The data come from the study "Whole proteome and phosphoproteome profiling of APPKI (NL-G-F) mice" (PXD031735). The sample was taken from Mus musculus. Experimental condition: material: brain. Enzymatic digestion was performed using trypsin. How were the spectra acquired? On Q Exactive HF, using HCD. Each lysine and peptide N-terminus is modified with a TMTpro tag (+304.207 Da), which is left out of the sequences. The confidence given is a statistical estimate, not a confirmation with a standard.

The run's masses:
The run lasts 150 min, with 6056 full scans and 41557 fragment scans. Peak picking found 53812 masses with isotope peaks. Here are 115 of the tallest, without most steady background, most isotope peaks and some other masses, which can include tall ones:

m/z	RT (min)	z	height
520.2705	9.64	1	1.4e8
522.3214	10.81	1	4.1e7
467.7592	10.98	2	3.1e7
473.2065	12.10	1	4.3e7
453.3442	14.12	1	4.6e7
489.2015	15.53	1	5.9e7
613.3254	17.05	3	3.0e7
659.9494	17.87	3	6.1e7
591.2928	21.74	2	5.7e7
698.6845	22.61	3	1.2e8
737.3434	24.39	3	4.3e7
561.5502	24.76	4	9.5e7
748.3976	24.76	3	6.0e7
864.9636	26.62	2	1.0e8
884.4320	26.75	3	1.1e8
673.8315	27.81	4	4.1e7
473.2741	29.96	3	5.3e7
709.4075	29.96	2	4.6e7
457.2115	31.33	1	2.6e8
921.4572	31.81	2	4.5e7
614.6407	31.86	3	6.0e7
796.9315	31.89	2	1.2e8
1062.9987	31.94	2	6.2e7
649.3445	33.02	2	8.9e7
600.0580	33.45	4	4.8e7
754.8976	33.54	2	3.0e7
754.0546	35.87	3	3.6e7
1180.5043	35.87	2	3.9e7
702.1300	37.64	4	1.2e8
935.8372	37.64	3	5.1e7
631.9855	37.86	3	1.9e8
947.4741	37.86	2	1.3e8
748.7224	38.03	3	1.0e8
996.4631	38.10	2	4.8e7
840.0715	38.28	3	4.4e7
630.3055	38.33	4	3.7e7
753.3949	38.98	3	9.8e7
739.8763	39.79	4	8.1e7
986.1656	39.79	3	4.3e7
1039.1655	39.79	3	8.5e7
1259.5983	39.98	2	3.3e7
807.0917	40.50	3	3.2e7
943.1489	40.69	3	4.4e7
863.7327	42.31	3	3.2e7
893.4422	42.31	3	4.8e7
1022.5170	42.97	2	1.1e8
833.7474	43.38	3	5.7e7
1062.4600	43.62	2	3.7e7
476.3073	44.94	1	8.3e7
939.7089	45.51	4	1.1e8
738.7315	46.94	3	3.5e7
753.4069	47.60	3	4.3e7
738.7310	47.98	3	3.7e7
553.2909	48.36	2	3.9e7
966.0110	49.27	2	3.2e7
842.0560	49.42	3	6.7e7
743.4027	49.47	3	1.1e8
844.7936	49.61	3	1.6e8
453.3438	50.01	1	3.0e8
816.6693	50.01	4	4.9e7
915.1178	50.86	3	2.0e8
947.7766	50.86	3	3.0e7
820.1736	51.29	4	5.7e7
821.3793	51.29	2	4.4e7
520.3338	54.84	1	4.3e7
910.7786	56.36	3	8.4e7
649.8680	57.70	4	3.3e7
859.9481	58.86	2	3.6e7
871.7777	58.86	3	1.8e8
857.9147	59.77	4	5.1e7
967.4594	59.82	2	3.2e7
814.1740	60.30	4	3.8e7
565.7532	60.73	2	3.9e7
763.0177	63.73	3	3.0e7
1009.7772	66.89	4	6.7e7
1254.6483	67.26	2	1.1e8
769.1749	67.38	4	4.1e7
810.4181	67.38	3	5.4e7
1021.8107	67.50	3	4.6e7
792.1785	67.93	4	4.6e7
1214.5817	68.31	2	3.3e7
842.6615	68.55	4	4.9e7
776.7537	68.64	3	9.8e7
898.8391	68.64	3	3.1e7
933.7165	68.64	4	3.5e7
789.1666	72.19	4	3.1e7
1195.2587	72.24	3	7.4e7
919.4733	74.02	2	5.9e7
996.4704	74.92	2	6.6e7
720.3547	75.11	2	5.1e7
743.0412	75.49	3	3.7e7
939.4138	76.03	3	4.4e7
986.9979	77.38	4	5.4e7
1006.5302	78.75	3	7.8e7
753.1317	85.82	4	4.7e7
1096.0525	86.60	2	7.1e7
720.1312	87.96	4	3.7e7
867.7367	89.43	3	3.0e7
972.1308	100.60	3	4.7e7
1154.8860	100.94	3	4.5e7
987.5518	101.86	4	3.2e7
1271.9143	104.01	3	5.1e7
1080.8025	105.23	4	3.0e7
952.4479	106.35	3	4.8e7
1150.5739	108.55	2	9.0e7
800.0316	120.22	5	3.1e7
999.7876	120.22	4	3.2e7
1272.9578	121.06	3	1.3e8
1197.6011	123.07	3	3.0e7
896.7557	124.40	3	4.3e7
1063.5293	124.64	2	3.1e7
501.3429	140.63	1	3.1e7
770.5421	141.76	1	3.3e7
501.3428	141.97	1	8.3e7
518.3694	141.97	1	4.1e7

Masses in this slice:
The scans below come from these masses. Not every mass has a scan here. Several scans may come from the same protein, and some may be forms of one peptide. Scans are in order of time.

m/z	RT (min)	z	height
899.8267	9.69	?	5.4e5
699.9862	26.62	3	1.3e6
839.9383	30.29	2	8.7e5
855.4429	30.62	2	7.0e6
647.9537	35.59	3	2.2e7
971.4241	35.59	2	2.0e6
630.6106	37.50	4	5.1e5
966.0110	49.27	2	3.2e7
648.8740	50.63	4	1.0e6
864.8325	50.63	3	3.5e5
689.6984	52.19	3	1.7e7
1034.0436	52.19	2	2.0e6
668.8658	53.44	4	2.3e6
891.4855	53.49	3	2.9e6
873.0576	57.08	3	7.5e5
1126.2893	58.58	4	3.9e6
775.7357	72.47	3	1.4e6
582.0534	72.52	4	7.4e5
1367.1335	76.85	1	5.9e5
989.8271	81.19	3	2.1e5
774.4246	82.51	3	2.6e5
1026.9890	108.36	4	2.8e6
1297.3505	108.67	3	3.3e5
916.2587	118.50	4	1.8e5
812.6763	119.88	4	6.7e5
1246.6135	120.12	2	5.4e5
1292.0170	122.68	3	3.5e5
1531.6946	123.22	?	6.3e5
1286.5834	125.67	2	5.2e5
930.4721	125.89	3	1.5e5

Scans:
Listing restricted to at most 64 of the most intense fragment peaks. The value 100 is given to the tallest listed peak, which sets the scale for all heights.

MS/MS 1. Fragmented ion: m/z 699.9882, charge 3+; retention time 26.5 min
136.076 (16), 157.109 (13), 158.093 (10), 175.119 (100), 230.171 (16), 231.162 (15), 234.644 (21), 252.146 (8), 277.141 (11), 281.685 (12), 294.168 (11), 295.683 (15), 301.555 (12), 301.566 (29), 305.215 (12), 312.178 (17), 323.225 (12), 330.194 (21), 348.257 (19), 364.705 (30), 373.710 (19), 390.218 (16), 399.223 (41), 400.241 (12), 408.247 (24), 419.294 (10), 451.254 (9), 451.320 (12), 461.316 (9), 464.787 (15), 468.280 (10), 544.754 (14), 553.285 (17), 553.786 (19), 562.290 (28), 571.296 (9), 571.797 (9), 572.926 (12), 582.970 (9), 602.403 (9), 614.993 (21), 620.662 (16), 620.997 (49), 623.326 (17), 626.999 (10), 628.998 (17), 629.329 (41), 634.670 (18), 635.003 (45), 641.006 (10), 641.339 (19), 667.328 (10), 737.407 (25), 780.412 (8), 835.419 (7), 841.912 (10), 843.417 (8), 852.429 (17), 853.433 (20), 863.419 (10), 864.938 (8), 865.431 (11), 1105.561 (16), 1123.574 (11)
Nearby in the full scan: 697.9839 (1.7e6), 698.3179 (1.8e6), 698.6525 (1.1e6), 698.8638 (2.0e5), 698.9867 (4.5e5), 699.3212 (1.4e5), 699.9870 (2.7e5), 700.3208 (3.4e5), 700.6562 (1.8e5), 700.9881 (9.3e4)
Sequence: RES(ph)SVY(ph)DISEHRR
Confidence in the match: 0.40
Also possible: RES(ph)SVYDIS(ph)EHRR, 0.40; RES(ph)S(ph)VYDISEHRR, 0.10
The doubt is over which residue is modified.
Protein: Glutamate receptor ionotropic, NMDA 2B (Grin2b, Q01097)
Marked peaks (top candidate): imm(Y) (136.08) | y1-H2O (157.11) | y1-NH3 (158.09) | y1 (175.12) | b1++ (231.16) | y3++ (234.64) | b2++ (295.68) | cleaved tag (305.22) | b3-H3PO4++ (330.19) | b4-H3PO4++ (373.71) | y6-H2O++ (390.22) | y6++ (399.22) | y3-NH3 (451.25) | b1 (461.32) | y3 (468.28) | b6-H3PO4++ (544.75) | precursor-H3PO4+++ (667.33) | y6-NH3 (780.41)

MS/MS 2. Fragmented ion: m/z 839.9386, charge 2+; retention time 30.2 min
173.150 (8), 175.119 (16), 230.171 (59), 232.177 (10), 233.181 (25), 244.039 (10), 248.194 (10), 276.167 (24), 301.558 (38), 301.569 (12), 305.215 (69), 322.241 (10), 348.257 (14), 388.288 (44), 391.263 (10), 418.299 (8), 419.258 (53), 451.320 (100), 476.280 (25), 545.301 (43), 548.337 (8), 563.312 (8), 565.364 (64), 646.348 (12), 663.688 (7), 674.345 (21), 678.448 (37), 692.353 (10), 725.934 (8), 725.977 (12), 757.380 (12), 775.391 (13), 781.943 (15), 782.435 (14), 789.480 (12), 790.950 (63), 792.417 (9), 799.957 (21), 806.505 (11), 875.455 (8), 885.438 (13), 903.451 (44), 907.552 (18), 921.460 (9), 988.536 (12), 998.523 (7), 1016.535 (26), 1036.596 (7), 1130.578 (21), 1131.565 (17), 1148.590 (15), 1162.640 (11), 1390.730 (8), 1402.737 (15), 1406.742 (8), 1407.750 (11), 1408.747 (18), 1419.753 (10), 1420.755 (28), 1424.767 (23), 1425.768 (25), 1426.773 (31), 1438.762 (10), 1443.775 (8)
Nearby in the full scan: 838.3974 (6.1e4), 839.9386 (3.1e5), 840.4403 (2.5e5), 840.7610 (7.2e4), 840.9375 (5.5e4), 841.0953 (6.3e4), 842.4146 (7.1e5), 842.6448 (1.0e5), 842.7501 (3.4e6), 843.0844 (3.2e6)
Sequence: NGS(ph)ETQLNK
Confidence in the match: 0.90
Also possible: NGSET(ph)QLNK, 0.05
The doubt is over which residue is modified.
Protein: MAP kinase-activating death domain protein (Madd, Q80U28)
Marked peaks (top candidate): cleaved tag (305.22) | a1 (391.26) | b1 (419.26) | y1 (451.32) | b2 (476.28) | b3-H3PO4 (545.30) | y2-NH3 (548.34) | y2 (565.36) | b4-H3PO4 (674.35) | y3 (678.45) | b5-H3PO4 (775.39) | y4-NH3 (789.48) | precursor-H3PO4++ (790.95) | y4 (806.51) | b6-H3PO4 (903.45) | y5 (907.55) | b7-H3PO4 (1016.54) | y6 (1036.60) | b8-H3PO4 (1130.58) | y8-H3PO4 (1162.64)

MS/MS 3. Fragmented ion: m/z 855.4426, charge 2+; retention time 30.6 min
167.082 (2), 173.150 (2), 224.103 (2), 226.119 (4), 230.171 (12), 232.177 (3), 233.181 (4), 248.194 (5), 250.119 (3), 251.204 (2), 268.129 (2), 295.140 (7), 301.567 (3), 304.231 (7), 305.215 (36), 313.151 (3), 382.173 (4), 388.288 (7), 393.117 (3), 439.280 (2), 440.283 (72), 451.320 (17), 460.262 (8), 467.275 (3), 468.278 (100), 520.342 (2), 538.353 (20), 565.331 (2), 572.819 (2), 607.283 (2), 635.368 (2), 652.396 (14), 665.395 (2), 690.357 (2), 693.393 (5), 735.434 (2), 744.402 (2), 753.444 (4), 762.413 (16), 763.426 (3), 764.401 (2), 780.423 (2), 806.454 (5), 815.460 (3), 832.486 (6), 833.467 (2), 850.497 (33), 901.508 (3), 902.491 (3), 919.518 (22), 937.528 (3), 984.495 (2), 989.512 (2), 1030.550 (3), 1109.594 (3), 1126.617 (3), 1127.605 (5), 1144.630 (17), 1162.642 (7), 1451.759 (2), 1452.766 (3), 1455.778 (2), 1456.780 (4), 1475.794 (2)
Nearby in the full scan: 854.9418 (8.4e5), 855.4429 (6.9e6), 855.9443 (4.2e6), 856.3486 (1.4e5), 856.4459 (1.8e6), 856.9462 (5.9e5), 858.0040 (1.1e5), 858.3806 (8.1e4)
Sequence: YPQS(ph)PTNSK
Confidence in the match: 0.99
Protein: Glutamate receptor ionotropic, NMDA 2B (Grin2b, Q01097)
Marked peaks: internal PQ (226.12) | internal PTN-H2O (295.14) | cleaved tag (305.22) | internal PTN (313.15) | internal PQS(ph) (393.12) | a1 (440.28) | y1 (451.32) | y6-H3PO4++ (460.26) | b1 (468.28) | y2-H2O (520.34) | y2 (538.35) | b2 (565.33) | y8-H3PO4++ (572.82) | y3-NH3 (635.37) | y3 (652.40) | a3 (665.40) | b3 (693.39) | y4-H2O (735.43) | y4 (753.44) | b4-H3PO4 (762.41) | precursor-H3PO4++ (806.45) | y5-H2O (832.49) | y5-NH3 (833.47) | y5 (850.50) | y6-H3PO4 (919.52) | y8-H3PO4 (1144.63)

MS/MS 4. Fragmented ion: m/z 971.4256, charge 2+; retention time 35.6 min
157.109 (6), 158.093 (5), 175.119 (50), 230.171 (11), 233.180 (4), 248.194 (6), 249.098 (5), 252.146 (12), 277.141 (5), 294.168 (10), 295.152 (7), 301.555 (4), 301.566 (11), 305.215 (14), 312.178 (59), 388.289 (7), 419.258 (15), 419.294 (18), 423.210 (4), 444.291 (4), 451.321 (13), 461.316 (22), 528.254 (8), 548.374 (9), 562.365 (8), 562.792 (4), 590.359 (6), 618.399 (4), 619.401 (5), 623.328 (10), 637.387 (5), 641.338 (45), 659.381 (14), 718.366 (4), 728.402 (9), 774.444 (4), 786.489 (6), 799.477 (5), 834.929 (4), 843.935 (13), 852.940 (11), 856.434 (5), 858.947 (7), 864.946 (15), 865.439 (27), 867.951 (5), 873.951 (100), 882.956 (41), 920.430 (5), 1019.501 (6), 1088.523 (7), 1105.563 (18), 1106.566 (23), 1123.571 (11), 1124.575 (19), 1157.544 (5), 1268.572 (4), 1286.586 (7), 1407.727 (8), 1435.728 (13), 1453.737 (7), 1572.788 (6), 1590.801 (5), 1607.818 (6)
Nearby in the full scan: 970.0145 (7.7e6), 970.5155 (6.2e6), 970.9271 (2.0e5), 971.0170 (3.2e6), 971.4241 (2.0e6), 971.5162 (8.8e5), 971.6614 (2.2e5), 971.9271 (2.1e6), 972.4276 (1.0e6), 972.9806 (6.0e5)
Sequence: RES(ph)SVY(ph)DISEHR
Confidence in the match: 0.45
Also possible: RESS(ph)VY(ph)DISEHR, 0.25; RES(ph)S(ph)VYDISEHR, 0.20
The doubt is over which residue is modified.
Protein: Glutamate receptor ionotropic, NMDA 2B (Grin2b, Q01097)
Marked peaks (top candidate): y1-H2O (157.11) | y1-NH3 (158.09) | y1 (175.12) | y2-H2O (294.17) | y2-NH3 (295.15) | cleaved tag (305.22) | y2 (312.18) | y3-H2O (423.21) | b1 (461.32) | y4 (528.25) | a2 (562.37) | b2 (590.36) | y5-H2O (623.33) | y5 (641.34) | b3-H3PO4 (659.38)

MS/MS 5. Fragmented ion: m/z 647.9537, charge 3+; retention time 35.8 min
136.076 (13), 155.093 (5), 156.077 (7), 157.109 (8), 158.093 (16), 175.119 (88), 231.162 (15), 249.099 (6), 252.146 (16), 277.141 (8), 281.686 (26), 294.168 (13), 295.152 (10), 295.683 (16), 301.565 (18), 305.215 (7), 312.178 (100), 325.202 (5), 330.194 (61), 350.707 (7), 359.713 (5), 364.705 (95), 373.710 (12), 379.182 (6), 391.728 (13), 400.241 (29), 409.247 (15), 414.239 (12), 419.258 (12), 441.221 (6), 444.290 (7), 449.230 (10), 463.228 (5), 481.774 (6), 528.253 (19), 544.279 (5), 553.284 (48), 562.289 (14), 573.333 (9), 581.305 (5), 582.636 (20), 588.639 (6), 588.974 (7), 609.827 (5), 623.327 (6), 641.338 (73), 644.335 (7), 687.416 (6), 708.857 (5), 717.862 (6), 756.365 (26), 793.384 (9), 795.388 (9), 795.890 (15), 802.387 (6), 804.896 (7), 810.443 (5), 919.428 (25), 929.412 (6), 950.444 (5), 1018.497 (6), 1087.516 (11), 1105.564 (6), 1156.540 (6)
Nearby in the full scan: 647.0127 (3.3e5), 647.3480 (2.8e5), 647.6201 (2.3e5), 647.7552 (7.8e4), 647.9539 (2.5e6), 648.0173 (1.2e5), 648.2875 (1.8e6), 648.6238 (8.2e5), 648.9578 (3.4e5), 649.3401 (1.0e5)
Sequence: RES(ph)S(ph)VYDISEHR
Confidence in the match: 0.99
Protein: Glutamate receptor ionotropic, NMDA 2B (Grin2b, Q01097)
Marked peaks: imm(Y) (136.08) | y1-H2O (157.11) | y1-NH3 (158.09) | y1 (175.12) | b1++ (231.16) | y2-H2O (294.17) | y2-NH3 (295.15) | b2++ (295.68) | cleaved tag (305.22) | y2 (312.18) | b3-H3PO4++ (330.19) | b3++ (379.18) | y3 (441.22) | b5-H3PO4++ (463.23) | y4 (528.25) | b2-NH3 (573.33) | y5-H2O (623.33) | y5 (641.34) | y6 (756.37) | y7 (919.43) | y8 (1018.50) | y9-H3PO4 (1087.52)

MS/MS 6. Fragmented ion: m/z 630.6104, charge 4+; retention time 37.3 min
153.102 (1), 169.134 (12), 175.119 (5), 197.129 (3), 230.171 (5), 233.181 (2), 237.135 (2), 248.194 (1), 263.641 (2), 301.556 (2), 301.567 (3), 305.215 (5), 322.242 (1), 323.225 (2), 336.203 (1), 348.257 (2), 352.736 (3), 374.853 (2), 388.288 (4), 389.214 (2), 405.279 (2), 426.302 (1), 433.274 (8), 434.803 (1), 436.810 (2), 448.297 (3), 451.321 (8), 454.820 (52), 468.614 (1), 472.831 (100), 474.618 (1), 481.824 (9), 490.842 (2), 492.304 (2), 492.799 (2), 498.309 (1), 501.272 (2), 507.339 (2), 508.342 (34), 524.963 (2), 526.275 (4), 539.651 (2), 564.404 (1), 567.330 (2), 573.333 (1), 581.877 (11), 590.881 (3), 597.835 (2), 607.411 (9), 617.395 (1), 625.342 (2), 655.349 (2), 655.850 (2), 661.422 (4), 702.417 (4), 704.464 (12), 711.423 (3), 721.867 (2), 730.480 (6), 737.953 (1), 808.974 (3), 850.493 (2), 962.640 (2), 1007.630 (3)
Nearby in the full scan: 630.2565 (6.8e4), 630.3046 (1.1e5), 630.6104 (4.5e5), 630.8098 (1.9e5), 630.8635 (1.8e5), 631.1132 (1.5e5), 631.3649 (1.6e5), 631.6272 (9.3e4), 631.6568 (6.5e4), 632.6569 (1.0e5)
Sequence: KRS(ph)PTENVNTPVGK
Confidence in the match: 0.95
Protein: MAP kinase-activating death domain protein (Madd, Q80U28)
Marked peaks: cleaved tag (305.22) | y4++ (352.74) | y1 (451.32) | b3-H3PO4++ (481.82) | b7+++ (501.27) | y2 (508.34) | y3 (607.41) | b7-H3PO4++ (702.42) | y4 (704.46) | b9-H3PO4++ (808.97) | b3-H3PO4 (962.64)

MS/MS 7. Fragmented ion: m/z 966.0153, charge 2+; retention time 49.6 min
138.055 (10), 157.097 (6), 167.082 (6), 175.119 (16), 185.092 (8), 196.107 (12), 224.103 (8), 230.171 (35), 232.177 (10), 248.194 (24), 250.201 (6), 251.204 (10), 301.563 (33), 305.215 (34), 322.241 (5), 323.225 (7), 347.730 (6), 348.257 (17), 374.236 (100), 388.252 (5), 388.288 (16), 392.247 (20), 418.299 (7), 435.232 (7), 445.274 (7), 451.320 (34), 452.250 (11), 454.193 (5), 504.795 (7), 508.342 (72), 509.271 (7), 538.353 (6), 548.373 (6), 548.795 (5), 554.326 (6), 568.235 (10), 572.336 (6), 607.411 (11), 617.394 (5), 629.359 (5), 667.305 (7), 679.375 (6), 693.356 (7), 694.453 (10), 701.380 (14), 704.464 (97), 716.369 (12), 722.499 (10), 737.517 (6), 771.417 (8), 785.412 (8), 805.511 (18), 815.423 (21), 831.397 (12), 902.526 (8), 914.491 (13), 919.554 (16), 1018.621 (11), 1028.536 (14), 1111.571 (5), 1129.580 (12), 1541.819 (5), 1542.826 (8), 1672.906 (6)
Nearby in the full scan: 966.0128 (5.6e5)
Relative to scan 6, the neutral mass is about 588.40 Da lighter. Shared peaks include that scan's y1, y2, y3 and y4.
Sequence: SPT(ph)ENVNTPVGK
Confidence in the match: 0.60
Also possible: S(ph)PTENVNTPVGK, 0.40
The doubt is over which residue is modified.
Protein: MAP kinase-activating death domain protein (Madd, Q80U28)
Marked peaks (top candidate): cleaved tag (305.22) | b1 (392.25) | y1 (451.32) | y2 (508.34) | b3-H3PO4 (572.34) | y3 (607.41) | b4-H3PO4 (701.38) | y4 (704.46) | y5 (805.51) | b5-H3PO4 (815.42) | y6-NH3 (902.53) | b6-H3PO4 (914.49) | y6 (919.55) | y7 (1018.62) | b7-H3PO4 (1028.54) | b8-H3PO4 (1129.58)

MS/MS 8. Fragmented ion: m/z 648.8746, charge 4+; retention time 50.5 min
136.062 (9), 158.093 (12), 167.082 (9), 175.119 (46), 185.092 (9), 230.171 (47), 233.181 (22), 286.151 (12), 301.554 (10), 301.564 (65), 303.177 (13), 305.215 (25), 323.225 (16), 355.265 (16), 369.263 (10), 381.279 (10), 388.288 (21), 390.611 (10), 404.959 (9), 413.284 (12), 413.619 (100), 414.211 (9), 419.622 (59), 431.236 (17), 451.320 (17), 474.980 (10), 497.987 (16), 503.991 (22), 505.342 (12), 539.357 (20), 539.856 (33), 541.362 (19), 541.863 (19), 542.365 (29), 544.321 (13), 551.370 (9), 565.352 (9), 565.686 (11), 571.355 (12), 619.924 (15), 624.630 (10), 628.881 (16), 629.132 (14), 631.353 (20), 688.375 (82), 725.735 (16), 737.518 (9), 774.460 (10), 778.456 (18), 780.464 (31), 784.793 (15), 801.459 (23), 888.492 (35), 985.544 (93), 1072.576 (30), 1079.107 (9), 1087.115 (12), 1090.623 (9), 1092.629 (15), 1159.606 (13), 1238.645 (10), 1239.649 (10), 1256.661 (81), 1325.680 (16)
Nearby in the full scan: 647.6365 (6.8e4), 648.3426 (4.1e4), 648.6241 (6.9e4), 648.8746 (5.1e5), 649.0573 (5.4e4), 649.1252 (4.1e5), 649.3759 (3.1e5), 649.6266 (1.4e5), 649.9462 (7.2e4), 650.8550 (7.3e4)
Sequence: KKS(ph)PSSPSLGSLQQR
Confidence in the match: 0.99
Protein: CAP-Gly domain-containing linker protein 3 (Clip3, B9EHT4)
Marked peaks: y1-NH3 (158.09) | internal PS-H2O (167.08) | y1 (175.12) | internal PS (185.09) | y2-NH3 (286.15) | y2 (303.18) | cleaved tag (305.22) | b1++ (369.26) | b2+++ (390.61) | y3-NH3 (414.21) | y3 (431.24) | y4 (544.32) | b3-H3PO4++ (619.92) | y5 (631.35) | y6 (688.38) | b1 (737.52) | y7 (801.46) | y8 (888.49) | y9 (985.54) | y10 (1072.58) | y11 (1159.61) | y12-H2O (1238.65) | y12-H2O iso1 (1239.65) | y12 (1256.66) | y13-H3PO4 (1325.68)

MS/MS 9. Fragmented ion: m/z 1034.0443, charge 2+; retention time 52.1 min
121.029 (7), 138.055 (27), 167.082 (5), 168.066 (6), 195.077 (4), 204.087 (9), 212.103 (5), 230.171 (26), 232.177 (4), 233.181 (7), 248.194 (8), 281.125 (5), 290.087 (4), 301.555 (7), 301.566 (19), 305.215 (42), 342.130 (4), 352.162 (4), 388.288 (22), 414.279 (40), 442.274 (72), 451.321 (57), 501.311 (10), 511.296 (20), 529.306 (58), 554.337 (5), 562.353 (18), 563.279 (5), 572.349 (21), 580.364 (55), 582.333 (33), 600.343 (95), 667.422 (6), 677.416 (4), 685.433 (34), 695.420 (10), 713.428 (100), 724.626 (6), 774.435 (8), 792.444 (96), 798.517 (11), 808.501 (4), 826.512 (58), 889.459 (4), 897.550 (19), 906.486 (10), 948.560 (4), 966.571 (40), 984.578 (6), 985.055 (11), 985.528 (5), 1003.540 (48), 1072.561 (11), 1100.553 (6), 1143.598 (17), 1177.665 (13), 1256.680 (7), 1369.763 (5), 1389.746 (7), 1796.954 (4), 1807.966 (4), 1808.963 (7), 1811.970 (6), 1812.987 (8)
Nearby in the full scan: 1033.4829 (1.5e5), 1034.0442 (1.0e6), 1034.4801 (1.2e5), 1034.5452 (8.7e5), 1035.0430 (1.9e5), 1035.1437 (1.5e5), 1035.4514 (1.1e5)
Sequence: HSAILAS(ph)PNPDEK
Confidence in the match: 0.99
Protein: Syntaxin-1A (Stx1a, O35526)
Marked peaks: internal PN (212.10) | cleaved tag (305.22) | internal PDE (342.13) | a1 (414.28) | b1 (442.27) | y1 (451.32) | a2 (501.31) | b2-H2O (511.30) | b2 (529.31) | y2-H2O (562.35) | a3 (572.35) | y2 (580.36) | b3-H2O (582.33) | b3 (600.34) | a4 (685.43) | b4-H2O (695.42) | b4 (713.43) | y4-H2O (774.44) | y4 (792.44) | a5 (798.52) | b5-H2O (808.50) | b5 (826.51) | y5-NH3 (889.46) | b6 (897.55) | y5 (906.49) | b7-H3PO4 (966.57) | precursor-H3PO4++ (985.06) | y6-H2O (985.53) | y6 (1003.54) | y7-H3PO4 (1072.56) | b8-H2O (1143.60) | b9-H3PO4 (1177.67) | y9-H3PO4 (1256.68) | y10-H3PO4 (1369.76) | b11-H3PO4 (1389.75)

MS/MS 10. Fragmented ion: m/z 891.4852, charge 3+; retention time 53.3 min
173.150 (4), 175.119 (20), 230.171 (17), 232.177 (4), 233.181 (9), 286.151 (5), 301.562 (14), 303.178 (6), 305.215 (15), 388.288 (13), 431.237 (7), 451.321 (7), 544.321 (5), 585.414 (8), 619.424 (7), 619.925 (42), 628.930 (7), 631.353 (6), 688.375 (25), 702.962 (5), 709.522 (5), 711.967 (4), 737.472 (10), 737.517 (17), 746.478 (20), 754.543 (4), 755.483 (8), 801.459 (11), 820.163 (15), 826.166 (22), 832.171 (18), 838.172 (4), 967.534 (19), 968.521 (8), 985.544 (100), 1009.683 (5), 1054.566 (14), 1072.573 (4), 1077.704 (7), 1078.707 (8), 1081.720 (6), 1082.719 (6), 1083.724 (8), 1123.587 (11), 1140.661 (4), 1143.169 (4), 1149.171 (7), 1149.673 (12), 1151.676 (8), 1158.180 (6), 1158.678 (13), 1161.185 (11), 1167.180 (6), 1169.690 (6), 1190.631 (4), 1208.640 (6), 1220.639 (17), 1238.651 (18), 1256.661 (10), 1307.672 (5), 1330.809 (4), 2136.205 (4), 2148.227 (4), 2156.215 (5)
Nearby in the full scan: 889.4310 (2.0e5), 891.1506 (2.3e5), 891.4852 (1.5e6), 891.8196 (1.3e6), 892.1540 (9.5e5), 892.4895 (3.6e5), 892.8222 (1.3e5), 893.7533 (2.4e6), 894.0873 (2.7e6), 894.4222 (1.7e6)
Compared with scan 8, this peptide measures about 79.96 Da heavier. Shared peaks include scan 8's y1, y2, y3, y4, y5, y6, y7 and y9.
Sequence: KKS(ph)PSS(ph)PSLGSLQQR
Confidence in the match: 0.85
Also possible: KKS(ph)PSSPS(ph)LGSLQQR, 0.05
The doubt is over which residue is modified.
Protein: CAP-Gly domain-containing linker protein 3 (Clip3, B9EHT4)
Marked peaks (top candidate): y1 (175.12) | y2-NH3 (286.15) | y2 (303.18) | cleaved tag (305.22) | y3 (431.24) | y4 (544.32) | b2++ (585.41) | b3-H3PO4++ (619.93) | y5 (631.35) | y6 (688.38) | a1 (709.52) | b5-H3PO4++ (711.97) | b1 (737.52) | y7 (801.46) | y9-H2O (967.53) | y9-NH3 (968.52) | y9 (985.54) | y10-H3PO4 (1054.57) | y12-H3PO4 (1238.65)

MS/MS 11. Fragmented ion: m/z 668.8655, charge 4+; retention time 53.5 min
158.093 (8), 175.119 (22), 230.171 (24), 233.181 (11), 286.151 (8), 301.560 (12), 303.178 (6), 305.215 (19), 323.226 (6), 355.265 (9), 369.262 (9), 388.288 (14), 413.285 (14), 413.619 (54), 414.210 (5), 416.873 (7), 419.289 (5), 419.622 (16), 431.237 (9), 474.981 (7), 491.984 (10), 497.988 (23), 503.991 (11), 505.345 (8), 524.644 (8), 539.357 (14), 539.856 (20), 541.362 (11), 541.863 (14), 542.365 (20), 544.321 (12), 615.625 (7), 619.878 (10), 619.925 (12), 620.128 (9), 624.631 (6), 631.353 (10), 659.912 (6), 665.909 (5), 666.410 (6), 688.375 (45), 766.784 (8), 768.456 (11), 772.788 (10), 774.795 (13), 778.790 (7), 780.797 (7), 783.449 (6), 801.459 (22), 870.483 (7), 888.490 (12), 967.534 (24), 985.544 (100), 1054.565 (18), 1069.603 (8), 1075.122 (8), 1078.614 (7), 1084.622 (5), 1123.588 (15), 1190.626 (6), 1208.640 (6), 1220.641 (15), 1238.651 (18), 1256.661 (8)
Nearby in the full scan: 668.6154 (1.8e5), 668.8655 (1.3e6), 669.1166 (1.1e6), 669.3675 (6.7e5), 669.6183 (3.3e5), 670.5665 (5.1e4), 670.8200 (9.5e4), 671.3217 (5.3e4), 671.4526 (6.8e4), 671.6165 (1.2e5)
The same neutral mass as scan 10, in a different charge state and at about the same time. Recurring here: scan 10's y1, y2, y3, y4, y5, y6, y7 and y9.
Sequence: KKS(ph)PSS(ph)PSLGSLQQR
Confidence in the match: 0.95
Protein: CAP-Gly domain-containing linker protein 3 (Clip3, B9EHT4)
Marked peaks: y1-NH3 (158.09) | y1 (175.12) | y2-NH3 (286.15) | y2 (303.18) | cleaved tag (305.22) | b1++ (369.26) | y3-NH3 (414.21) | y3 (431.24) | y4 (544.32) | b3-H3PO4++ (619.93) | y5 (631.35) | b3-H2O++ (659.91) | y6 (688.38) | y7-H2O (783.45) | y7 (801.46) | y8-H2O (870.48) | y8 (888.49) | y9-H2O (967.53) | y9 (985.54) | y10-H3PO4 (1054.57) | y12-H3PO4 (1238.65)

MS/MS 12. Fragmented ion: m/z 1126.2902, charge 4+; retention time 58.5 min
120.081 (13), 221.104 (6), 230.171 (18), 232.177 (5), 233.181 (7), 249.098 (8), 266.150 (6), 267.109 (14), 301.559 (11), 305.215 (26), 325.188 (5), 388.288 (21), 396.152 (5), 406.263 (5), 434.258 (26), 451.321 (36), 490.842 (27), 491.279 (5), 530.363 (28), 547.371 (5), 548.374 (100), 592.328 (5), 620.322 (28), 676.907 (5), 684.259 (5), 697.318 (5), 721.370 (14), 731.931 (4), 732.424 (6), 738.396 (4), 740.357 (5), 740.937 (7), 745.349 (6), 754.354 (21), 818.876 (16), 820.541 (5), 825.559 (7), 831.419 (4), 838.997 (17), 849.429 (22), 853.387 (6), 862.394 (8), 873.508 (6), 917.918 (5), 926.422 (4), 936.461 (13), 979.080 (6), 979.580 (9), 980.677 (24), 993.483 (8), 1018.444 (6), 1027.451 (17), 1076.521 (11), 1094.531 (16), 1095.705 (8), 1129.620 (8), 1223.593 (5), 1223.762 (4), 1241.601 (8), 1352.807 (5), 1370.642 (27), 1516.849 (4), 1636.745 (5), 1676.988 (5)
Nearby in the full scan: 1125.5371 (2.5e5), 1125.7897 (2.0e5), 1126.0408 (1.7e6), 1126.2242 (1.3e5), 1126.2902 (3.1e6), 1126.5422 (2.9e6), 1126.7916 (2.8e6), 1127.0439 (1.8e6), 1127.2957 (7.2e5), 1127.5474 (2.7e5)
Sequence: EGETQSGTFEHESQSDFQNS(ph)QSPVQEQDKPK picked at isotope +1
Confidence in the match: 0.90
Marked peaks: imm(F) (120.08) | internal EH-H2O (249.10) | internal EH (267.11) | cleaved tag (305.22) | internal PVQ (325.19) | internal EHE (396.15) | a1 (406.26) | b1 (434.26) | y1 (451.32) | y3++ (490.84) | b2 (491.28) | y2-H2O (530.36) | y2 (548.37) | a3 (592.33) | b3 (620.32) | y6++ (676.91) | internal PVQEQD (697.32) | b4 (721.37) | y7-H2O++ (731.93) | y7-NH3++ (732.42) | y7++ (740.94) | b11-H2O++ (745.35) | b11++ (754.35) | b12++ (818.88) | b5-H2O (831.42) | y9++ (839.00) | b5 (849.43) | b13-H2O++ (853.39) | b13++ (862.39) | y10-H2O++ (873.51) | b14++ (926.42) | b6 (936.46) | y3 (980.68) | b7 (993.48) | b16-H2O++ (1018.44) | b16++ (1027.45) | b8-H2O (1076.52) | b8 (1094.53) | y4 (1095.71) | b9-H2O (1223.59) | y5 (1223.76) | b9 (1241.60) | y6 (1352.81) | b10 (1370.64) | b12 (1636.75) | y9 (1676.99)

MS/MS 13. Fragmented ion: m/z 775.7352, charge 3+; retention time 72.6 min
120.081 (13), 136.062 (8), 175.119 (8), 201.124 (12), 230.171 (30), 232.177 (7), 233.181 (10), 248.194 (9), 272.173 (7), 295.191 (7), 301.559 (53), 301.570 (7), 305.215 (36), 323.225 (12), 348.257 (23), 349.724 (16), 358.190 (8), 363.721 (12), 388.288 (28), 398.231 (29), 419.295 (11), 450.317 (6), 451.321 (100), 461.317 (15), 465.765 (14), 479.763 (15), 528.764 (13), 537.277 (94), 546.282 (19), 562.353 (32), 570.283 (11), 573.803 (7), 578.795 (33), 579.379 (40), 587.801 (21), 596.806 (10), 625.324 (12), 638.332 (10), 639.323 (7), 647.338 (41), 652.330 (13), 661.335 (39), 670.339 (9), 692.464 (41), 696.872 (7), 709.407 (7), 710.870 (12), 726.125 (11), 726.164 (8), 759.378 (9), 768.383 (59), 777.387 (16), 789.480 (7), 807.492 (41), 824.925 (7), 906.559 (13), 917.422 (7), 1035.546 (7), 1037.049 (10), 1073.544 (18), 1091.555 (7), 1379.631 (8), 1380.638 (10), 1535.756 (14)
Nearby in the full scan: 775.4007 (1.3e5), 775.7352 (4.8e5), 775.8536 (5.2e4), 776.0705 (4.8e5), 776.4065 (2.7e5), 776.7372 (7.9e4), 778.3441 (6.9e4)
Sequence: RQHS(ph)YDTFVDLQK
Confidence in the match: 0.99
Protein: Glutamate receptor ionotropic, NMDA 2B (Grin2b, Q01097)
Marked peaks: imm(F) (120.08) | b2++ (295.19) | cleaved tag (305.22) | b3++ (363.72) | b4-H3PO4++ (398.23) | y1 (451.32) | b1 (461.32) | b5-H3PO4++ (479.76) | b6-H3PO4++ (537.28) | y2-NH3 (562.35) | y2 (579.38) | b7-H3PO4++ (587.80) | b8-H3PO4++ (661.34) | y3 (692.46) | b3-NH3 (709.41) | b9-H3PO4++ (710.87) | b10-H3PO4++ (768.38) | y4-H2O (789.48) | y4 (807.49) | b11-H3PO4++ (824.93) | y5 (906.56) | b6-H3PO4 (1073.54) | b10-H3PO4 (1535.76)

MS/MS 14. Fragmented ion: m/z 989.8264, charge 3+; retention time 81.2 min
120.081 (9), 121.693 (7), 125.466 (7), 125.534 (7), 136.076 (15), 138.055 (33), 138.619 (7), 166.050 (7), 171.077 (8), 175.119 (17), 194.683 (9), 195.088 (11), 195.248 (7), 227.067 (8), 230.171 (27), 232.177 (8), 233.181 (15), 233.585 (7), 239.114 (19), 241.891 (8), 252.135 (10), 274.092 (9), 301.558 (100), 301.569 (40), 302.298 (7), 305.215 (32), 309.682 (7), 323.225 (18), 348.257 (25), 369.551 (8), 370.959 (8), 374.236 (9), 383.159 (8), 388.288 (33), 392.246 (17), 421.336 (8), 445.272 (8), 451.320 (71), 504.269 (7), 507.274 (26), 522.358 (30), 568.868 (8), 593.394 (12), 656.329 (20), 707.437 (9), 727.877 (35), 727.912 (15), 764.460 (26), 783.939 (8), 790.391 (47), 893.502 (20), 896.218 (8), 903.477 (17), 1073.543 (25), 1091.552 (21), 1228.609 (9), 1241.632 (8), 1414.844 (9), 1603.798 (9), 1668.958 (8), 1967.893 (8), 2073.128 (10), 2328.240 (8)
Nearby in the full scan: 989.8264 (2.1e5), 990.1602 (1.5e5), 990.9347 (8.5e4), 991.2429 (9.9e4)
Sequence: SDVS(ph)DISTHTVTYGNIEGNAAK
Confidence in the match: 0.95
Protein: Glutamate receptor ionotropic, NMDA 2B (Grin2b, Q01097)
Marked peaks: imm(Y) (136.08) | cleaved tag (305.22) | b1 (392.25) | y1 (451.32) | b2 (507.27) | y2 (522.36) | y3 (593.39) | y4 (707.44) | y5 (764.46) | b5-H3PO4 (790.39) | y6 (893.50) | b6-H3PO4 (903.48) | b8-H3PO4 (1091.55) | b9-H3PO4 (1228.61)

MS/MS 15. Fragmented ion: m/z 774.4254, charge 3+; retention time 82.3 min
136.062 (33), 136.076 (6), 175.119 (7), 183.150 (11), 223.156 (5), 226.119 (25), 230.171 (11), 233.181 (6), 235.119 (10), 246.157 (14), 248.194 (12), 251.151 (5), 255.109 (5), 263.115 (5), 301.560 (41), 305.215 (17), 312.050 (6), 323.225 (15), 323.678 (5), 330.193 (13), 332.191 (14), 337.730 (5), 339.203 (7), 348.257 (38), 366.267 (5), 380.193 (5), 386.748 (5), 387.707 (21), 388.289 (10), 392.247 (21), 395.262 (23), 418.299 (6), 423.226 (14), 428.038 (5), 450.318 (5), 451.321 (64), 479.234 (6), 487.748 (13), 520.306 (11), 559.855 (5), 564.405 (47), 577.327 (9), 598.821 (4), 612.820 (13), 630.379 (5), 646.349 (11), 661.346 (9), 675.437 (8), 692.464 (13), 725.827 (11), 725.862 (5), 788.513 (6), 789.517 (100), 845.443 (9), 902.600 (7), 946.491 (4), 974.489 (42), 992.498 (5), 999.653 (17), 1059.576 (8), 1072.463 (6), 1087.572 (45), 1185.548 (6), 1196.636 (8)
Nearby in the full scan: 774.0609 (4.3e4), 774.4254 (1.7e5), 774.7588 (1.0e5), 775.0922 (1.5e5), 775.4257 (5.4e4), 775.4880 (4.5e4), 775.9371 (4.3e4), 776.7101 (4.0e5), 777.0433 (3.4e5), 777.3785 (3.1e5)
Sequence: SQGS(ph)QAELHPLPQLK
Confidence in the match: 0.99
Protein: Serine/threonine-protein phosphatase 2A 56 kDa regulatory subunit alpha isoform (Ppp2r5a, Q6PD03)
Marked peaks: internal LH-CO (223.16) | internal PQ (226.12) | internal HP (235.12) | internal LH (251.15) | cleaved tag (305.22) | internal LPQ (339.20) | internal ELH (380.19) | y4-NH3++ (386.75) | b1 (392.25) | y4++ (395.26) | y1 (451.32) | b2 (520.31) | y2 (564.41) | b3 (577.33) | b9-H3PO4++ (612.82) | b4-H3PO4 (646.35) | b10-H3PO4++ (661.35) | y3-NH3 (675.44) | y3 (692.46) | y4 (789.52) | b6-H3PO4 (845.44) | y5 (902.60) | b7-H3PO4 (974.49) | y6 (999.65) | b7 (1072.46) | b8-H3PO4 (1087.57) | b8 (1185.55)

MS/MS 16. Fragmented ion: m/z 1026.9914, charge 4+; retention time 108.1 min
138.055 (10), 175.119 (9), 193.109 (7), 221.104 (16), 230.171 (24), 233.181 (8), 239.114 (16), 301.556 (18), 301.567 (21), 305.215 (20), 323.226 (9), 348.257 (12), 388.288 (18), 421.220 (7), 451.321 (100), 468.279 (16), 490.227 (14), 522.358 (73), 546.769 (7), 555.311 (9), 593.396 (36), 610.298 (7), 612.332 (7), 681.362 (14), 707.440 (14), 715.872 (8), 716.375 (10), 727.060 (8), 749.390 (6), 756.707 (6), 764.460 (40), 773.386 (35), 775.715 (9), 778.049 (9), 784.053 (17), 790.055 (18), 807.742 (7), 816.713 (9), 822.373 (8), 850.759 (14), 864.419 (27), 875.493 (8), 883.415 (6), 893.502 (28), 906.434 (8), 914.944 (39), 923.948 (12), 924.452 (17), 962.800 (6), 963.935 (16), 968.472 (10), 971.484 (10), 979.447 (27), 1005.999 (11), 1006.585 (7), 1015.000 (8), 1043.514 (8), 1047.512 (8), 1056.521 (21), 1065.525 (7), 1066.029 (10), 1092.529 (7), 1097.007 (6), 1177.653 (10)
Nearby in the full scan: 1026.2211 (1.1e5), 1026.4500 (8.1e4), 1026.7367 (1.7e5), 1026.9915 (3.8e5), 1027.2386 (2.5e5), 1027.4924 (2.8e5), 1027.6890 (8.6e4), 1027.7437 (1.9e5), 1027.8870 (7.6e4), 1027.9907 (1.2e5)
Sequence: YSGHDDLIRS(ph)DVS(ph)DISTHTVTYGNIEGNAAK picked at isotope +1
Confidence in the match: 0.50
Also possible: YSGHDDLIRS(ph)DVSDIS(ph)THTVTYGNIEGNAAK picked at isotope +1, 0.20; YSGHDDLIRS(ph)DVSDIST(ph)HTVTYGNIEGNAAK picked at isotope +1, 0.10; YSGHDDLIRS(ph)DVSDISTHT(ph)VTYGNIEGNAAK picked at isotope +1, 0.10
The doubt is over which residue is modified.
Protein: Glutamate receptor ionotropic, NMDA 2B (Grin2b, Q01097)
Marked peaks (top candidate): internal TH-H2O (221.10) | internal TH (239.11) | cleaved tag (305.22) | y1 (451.32) | b1 (468.28) | b6++ (490.23) | y2 (522.36) | b7++ (546.77) | b2 (555.31) | y3 (593.40) | b3 (612.33) | b9++ (681.36) | y4 (707.44) | b10-H3PO4++ (715.87) | b10-H3PO4++ iso1 (716.38) | b4 (749.39) | y5 (764.46) | b11-H3PO4++ (773.39) | b11++ (822.37) | b5 (864.42) | y6-H2O (875.49) | y6 (893.50) | b14-H3PO4++ (963.94) | b6 (979.45) | y7 (1006.59) | b7 (1092.53) | y9 (1177.65)

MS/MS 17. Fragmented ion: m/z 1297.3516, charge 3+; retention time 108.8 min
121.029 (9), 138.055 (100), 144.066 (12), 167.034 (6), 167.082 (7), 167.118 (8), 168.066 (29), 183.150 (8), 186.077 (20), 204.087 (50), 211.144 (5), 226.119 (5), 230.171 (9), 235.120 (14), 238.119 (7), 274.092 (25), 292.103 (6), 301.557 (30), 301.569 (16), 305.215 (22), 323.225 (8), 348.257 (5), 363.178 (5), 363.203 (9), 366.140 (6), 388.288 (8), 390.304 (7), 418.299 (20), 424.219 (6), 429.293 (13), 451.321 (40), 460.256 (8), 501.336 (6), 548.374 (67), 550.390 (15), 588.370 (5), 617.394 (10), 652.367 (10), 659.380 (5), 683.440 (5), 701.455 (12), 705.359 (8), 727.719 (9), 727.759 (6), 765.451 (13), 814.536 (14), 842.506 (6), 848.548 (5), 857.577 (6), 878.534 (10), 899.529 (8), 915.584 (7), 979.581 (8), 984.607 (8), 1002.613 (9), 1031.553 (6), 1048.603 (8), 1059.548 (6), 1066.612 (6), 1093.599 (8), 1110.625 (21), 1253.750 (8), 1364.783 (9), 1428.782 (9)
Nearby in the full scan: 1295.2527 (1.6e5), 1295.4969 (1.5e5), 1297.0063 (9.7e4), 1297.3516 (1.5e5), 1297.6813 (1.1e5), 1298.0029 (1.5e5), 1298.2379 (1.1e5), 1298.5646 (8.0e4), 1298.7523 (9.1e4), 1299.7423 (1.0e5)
Sequence: LM(ox)SLLTSPHQPPPPPPASASPSAVPNGPQS(ph)PK picked at isotope +1
Confidence in the match: 0.90
Protein: Formin-binding protein 1 (Fnbp1, Q80TY0)
Marked peaks: cleaved tag (305.22) | internal PHQ (363.18) | internal PPPA (363.20) | a1 (390.30) | b1 (418.30) | internal PPASA (424.22) | y1 (451.32) | internal PPPPA (460.26) | b2-CH4SO (501.34) | y2 (548.37) | b3-CH4SO (588.37) | y3-H3PO4 (617.39) | b3 (652.37) | b4-CH4SO (701.46) | b4 (765.45) | b5-CH4SO (814.54) | y5-H3PO4 (842.51) | b5 (878.53) | y6-H3PO4 (899.53) | b6-CH4SO (915.58) | b6 (979.58) | b7-CH4SO (1002.61) | b7-H2O (1048.60) | b7 (1066.61) | y8-H3PO4 (1110.63) | b10-CH4SO (1364.78) | b10 (1428.78)

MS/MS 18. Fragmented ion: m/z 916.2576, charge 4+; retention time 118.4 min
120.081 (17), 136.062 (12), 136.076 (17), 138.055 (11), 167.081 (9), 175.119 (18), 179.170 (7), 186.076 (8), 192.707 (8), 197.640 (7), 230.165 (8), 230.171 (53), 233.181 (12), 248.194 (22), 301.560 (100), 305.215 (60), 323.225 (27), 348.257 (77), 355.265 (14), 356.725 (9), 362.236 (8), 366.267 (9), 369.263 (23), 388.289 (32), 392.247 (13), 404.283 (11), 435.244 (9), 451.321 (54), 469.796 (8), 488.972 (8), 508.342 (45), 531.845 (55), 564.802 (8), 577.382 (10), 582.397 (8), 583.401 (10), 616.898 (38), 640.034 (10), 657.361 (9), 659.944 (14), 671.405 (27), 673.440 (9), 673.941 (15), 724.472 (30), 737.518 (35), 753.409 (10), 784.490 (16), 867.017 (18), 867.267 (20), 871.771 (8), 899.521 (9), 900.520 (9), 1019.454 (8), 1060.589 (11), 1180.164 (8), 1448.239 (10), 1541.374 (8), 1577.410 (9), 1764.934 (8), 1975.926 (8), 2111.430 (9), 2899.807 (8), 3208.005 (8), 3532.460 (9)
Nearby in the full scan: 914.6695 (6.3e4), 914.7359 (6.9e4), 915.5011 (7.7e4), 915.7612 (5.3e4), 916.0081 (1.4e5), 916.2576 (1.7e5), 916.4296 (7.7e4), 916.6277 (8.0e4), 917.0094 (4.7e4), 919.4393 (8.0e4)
Sequence: KPLDIGLPSSKHS(ph)QLS(ph)DLYGK picked at isotope +2
Confidence in the match: 0.20
Also possible: KPLDIGLPS(ph)SKHSQLS(ph)DLYGK picked at isotope +2, 0.15; KPLDIGLPSS(ph)KHSQLS(ph)DLYGK picked at isotope +2, 0.15; KPLDIGLPS(ph)SKHS(ph)QLSDLYGK picked at isotope +2, 0.15
The doubt is over which residue is modified.
Protein: Glutamate receptor ionotropic, NMDA 2B (Grin2b, Q01097), if the peptide is right
Marked peaks (top candidate): imm(Y) (136.08) | cleaved tag (305.22) | b1++ (369.26) | y1 (451.32) | y2 (508.34) | b4++ (531.85) | b6++ (616.90) | y3 (671.41) | b7++ (673.44) | b7++ iso1 (673.94) | b1 (737.52) | y4 (784.49) | y5 (899.52) | y5 iso1 (900.52)

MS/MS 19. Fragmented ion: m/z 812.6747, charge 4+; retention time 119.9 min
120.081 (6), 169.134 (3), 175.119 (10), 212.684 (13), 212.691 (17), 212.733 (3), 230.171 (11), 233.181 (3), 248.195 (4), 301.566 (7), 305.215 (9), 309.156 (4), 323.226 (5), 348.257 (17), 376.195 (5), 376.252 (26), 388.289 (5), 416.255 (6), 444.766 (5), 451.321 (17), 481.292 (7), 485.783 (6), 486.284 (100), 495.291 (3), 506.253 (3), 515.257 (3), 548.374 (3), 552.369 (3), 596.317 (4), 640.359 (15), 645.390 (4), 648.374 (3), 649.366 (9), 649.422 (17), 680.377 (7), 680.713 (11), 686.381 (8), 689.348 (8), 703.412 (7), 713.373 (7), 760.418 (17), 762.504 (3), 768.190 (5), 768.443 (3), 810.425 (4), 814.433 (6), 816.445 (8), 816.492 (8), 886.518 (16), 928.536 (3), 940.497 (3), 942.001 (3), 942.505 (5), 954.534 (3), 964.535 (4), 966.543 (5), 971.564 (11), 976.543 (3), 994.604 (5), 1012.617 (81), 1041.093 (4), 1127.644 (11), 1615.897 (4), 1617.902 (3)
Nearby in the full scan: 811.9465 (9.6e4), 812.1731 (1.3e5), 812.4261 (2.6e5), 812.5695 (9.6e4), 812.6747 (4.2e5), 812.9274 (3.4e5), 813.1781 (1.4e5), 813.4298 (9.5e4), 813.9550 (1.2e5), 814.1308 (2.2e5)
Sequence: APTTRGT(ph)PQT(ph)PKDDPVLTLLSNR picked at isotope +1
Confidence in the match: 0.95
Protein: Metal transporter (Cnnm1, A0A286YDL2)
Marked peaks: y1 (175.12) | cleaved tag (305.22) | a1 (348.26) | y3 (376.20) | b1 (376.25) | b5++ (416.26) | b6++ (444.77) | b7-H3PO4++ (486.28) | internal PKD (645.39) | y6-NH3 (686.38) | b10-H3PO4++ (689.35) | y6 (703.41) | internal PKDD (760.42) | y7 (816.49) | y13++ (886.52) | b7-H3PO4 (971.56) | y9-H2O (994.60) | y9 (1012.62) | y10 (1127.64)

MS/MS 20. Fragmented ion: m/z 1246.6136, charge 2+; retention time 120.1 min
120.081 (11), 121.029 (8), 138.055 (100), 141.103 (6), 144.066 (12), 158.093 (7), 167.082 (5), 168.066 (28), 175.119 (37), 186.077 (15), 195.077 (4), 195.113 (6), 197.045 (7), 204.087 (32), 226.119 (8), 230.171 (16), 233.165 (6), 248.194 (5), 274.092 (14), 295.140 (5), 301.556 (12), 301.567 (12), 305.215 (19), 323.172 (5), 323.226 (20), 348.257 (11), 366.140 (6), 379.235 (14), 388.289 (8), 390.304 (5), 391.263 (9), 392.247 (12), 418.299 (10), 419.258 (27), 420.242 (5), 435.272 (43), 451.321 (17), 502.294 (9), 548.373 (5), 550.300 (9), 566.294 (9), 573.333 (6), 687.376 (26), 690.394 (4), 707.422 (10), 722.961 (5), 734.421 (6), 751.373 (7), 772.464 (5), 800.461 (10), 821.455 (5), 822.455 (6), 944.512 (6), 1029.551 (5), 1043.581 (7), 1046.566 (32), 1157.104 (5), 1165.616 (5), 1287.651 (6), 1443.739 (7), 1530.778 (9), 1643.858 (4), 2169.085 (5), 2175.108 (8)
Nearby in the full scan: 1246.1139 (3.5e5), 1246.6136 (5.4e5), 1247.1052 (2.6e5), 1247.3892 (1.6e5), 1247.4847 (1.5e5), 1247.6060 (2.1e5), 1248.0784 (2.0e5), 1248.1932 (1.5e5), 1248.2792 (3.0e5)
Sequence: NM(ox)ANLS(ph)GVNGSPQSALDFIR picked at isotope +1
Confidence in the match: 0.65
Also possible: NM(ox)ANLSGVNGS(ph)PQSALDFIR picked at isotope +1, 0.15; NM(ox)ANLS(ph)GVN(deam)GSPQSALDFIR, 0.05
Protein: Glutamate receptor ionotropic, NMDA 2B (Grin2b, Q01097)
Marked peaks (top candidate): imm(F) (120.08) | y1-NH3 (158.09) | y1 (175.12) | cleaved tag (305.22) | a1 (391.26) | b1 (419.26) | y3 (435.27) | b2-CH4SO (502.29) | y4 (550.30) | b2 (566.29) | b3-CH4SO (573.33) | b4-CH4SO (687.38) | y6 (734.42) | b4 (751.37) | b5-CH4SO (800.46) | y7 (821.46) | y7 iso1 (822.46) | y9 (1046.57) | y14-NH3 (1443.74)

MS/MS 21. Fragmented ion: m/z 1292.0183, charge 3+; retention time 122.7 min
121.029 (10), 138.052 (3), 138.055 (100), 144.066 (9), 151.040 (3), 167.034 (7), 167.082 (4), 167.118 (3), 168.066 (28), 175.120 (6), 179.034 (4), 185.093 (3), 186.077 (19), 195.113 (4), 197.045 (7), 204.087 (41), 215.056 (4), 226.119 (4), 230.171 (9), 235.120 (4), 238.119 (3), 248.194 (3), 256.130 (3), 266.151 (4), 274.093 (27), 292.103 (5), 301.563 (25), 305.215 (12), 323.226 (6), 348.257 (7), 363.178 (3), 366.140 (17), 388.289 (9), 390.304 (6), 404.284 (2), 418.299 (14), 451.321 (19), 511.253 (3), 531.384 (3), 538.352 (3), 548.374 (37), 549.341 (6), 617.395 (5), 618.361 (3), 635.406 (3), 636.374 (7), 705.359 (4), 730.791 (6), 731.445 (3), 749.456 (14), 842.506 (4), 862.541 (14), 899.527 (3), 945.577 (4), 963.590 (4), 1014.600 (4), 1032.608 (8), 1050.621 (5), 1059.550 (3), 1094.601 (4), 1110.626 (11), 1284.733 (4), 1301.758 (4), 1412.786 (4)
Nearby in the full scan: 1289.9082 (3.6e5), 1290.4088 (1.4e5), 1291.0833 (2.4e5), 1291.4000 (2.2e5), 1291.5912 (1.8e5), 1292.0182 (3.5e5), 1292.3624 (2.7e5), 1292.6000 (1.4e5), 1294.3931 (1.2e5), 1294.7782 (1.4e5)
Sequence: LMSLLTSPHQPPPPPPASASPSAVPNGPQS(ph)PK picked at isotope +1
Confidence in the match: 0.90
Protein: Formin-binding protein 1 (Fnbp1, Q80TY0)
Marked peaks: internal PAS-H2O (238.12) | internal PAS (256.13) | internal PPA (266.15) | cleaved tag (305.22) | internal PHQ (363.18) | a1 (390.30) | b1 (418.30) | y1 (451.32) | internal PPASAS (511.25) | y2 (548.37) | b2 (549.34) | y3-H3PO4 (617.40) | b3-H2O (618.36) | b3 (636.37) | b4-H2O (731.45) | b4 (749.46) | y5-H3PO4 (842.51) | b5 (862.54) | y6-H3PO4 (899.53) | b6-H2O (945.58) | b6 (963.59) | b7-H2O (1032.61) | b7 (1050.62) | y8-H3PO4 (1110.63) | b9 (1284.73) | b10 (1412.79)

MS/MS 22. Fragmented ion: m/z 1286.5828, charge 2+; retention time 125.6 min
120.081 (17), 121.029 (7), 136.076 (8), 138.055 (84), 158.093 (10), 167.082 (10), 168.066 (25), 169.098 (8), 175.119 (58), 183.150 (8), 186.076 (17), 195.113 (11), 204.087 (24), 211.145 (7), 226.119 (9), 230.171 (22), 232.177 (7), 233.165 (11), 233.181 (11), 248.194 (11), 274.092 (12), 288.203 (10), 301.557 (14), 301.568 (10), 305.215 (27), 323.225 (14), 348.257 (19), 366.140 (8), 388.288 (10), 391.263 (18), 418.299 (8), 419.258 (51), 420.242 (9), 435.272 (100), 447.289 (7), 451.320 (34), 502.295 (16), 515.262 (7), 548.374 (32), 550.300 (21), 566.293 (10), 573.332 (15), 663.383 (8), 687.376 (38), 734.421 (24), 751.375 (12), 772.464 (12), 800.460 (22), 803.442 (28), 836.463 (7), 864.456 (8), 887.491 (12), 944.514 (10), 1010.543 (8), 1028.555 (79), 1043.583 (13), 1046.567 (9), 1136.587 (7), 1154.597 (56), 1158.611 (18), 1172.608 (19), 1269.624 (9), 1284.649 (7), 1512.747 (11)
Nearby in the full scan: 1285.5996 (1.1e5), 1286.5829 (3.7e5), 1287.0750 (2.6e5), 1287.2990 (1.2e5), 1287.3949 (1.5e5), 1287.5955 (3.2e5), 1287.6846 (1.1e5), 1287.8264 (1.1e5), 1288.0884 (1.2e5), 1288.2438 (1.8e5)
Sequence: NM(ox)ANLS(ph)GVNGSPQS(ph)ALDFIR picked at isotope +1
Confidence in the match: 0.65
Also possible: NM(ox)ANLS(ph)GVNGS(ph)PQSALDFIR picked at isotope +1, 0.15; NM(ox)ANLSGVN(deam)GS(ph)PQS(ph)ALDFIR, 0.15
Protein: Glutamate receptor ionotropic, NMDA 2B (Grin2b, Q01097)
Marked peaks (top candidate): imm(F) (120.08) | y1-NH3 (158.09) | y1 (175.12) | y2 (288.20) | cleaved tag (305.22) | a1 (391.26) | b1 (419.26) | y3 (435.27) | b2-CH4SO (502.30) | y4 (550.30) | b2 (566.29) | b3-CH4SO (573.33) | y5 (663.38) | b4-CH4SO (687.38) | y6 (734.42) | b4 (751.38) | b5-CH4SO (800.46) | y7-H3PO4 (803.44) | a5 (836.46) | b5 (864.46) | y9-H3PO4 (1028.56) | y11-H3PO4 (1172.61)

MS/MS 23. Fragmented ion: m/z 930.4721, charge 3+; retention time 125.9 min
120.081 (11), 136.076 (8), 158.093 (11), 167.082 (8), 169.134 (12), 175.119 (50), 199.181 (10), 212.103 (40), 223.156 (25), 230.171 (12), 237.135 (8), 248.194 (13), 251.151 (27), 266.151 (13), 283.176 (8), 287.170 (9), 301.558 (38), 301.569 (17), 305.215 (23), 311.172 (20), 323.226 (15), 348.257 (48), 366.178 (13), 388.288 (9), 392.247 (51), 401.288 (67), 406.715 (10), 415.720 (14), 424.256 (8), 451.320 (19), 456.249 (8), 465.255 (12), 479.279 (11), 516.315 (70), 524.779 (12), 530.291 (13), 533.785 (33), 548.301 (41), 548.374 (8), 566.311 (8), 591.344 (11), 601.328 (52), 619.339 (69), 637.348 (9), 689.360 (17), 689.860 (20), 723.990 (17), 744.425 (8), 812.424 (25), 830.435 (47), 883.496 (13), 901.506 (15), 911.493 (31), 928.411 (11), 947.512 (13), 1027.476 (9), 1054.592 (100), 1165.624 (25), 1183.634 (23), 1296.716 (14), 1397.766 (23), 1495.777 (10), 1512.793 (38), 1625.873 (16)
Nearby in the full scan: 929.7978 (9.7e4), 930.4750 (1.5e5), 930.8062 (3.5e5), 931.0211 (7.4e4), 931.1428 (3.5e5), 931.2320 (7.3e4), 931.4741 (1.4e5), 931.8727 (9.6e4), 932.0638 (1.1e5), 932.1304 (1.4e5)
Sequence: SSS(ph)APNVHINTIEPVNIDDLIR picked at isotope +1
Confidence in the match: 0.90
Protein: Serine/threonine-protein kinase B-raf (Braf, P28028)
Marked peaks: y1-NH3 (158.09) | y1 (175.12) | internal PN (212.10) | internal HI-CO (223.16) | internal VH (237.14) | internal HI (251.15) | cleaved tag (305.22) | internal PNV (311.17) | b1 (392.25) | y3 (401.29) | internal PVNI (424.26) | b2 (479.28) | y4 (516.32) | b8-H3PO4++ (533.79) | b3-H3PO4 (548.30) | b4-H3PO4 (619.34) | y6 (744.43) | b6-H3PO4 (830.44) | b6 (928.41) | b7 (1027.48) | y9 (1054.59) | y10-H2O (1165.62) | y10 (1183.63) | y11 (1296.72) | y12 (1397.77)

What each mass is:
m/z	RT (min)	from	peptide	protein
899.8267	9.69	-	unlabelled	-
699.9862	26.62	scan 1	RES(ph)SVY(ph)DISEHRR (site uncertain)	Grin2b
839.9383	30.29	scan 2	NGS(ph)ETQLNK (site uncertain)	Madd
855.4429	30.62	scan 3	YPQS(ph)PTNSK	Grin2b
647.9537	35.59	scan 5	RES(ph)S(ph)VYDISEHR	Grin2b
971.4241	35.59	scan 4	RES(ph)SVY(ph)DISEHR (site uncertain)	Grin2b
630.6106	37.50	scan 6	KRS(ph)PTENVNTPVGK	Madd
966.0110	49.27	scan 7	SPT(ph)ENVNTPVGK (site uncertain)	Madd
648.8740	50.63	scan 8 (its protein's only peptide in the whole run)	KKS(ph)PSSPSLGSLQQR	Clip3 (rests on one peptide)
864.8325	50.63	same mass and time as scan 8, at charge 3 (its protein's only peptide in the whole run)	KKS(ph)PSSPSLGSLQQR	Clip3 (rests on one peptide)
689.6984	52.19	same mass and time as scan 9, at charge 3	HSAILAS(ph)PNPDEK	Stx1a
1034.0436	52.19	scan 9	HSAILAS(ph)PNPDEK	Stx1a
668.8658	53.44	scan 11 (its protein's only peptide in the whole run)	KKS(ph)PSS(ph)PSLGSLQQR	Clip3 (rests on one peptide)
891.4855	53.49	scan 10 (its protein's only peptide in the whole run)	KKS(ph)PSS(ph)PSLGSLQQR (site uncertain)	Clip3 (rests on one peptide)
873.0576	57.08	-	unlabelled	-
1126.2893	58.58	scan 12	EGETQSGTFEHESQSDFQNS(ph)QSPVQEQDKPK picked at isotope +1	-
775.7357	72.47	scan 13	RQHS(ph)YDTFVDLQK	Grin2b
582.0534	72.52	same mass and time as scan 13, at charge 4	RQHS(ph)YDTFVDLQK	Grin2b
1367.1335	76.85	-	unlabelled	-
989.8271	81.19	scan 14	SDVS(ph)DISTHTVTYGNIEGNAAK	Grin2b
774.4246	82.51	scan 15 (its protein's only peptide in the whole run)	SQGS(ph)QAELHPLPQLK	Ppp2r5a (rests on one peptide)
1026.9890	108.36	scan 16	YSGHDDLIRS(ph)DVS(ph)DISTHTVTYGNIEGNAAK picked at isotope +1 (site uncertain)	Grin2b
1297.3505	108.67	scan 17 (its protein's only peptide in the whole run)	LM(ox)SLLTSPHQPPPPPPASASPSAVPNGPQS(ph)PK picked at isotope +1	Fnbp1 (rests on one peptide)
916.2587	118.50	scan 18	KPLDIGLPSSKHS(ph)QLS(ph)DLYGK picked at isotope +2 (only a guess)	Grin2b, if the peptide is right
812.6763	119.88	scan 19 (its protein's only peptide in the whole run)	APTTRGT(ph)PQT(ph)PKDDPVLTLLSNR picked at isotope +1	Cnnm1 (rests on one peptide)
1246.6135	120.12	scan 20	NM(ox)ANLS(ph)GVNGSPQSALDFIR picked at isotope +1 (modification uncertain)	Grin2b
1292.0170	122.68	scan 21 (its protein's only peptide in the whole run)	LMSLLTSPHQPPPPPPASASPSAVPNGPQS(ph)PK picked at isotope +1	Fnbp1 (rests on one peptide)
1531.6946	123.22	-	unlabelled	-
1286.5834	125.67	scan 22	NM(ox)ANLS(ph)GVNGSPQS(ph)ALDFIR picked at isotope +1 (modification uncertain)	Grin2b
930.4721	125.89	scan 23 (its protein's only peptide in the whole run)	SSS(ph)APNVHINTIEPVNIDDLIR picked at isotope +1	Braf (rests on one peptide)

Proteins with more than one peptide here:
- Scans 1, 3, 4, 5, 13, 14, 16, 20 and 22: 7 peptides of Glutamate receptor ionotropic, NMDA 2B (Grin2b, Q01097). These scans cover residues 907-939, 1049-1079, 1281-1289 and 1300-1312 of its 1482 residues. Scan 18 may belong here too.
- Scans 2, 6 and 7: 3 peptides of MAP kinase-activating death domain protein (Madd, Q80U28). These scans cover residues 1056-1069 and 1497-1505 of its 1577 residues.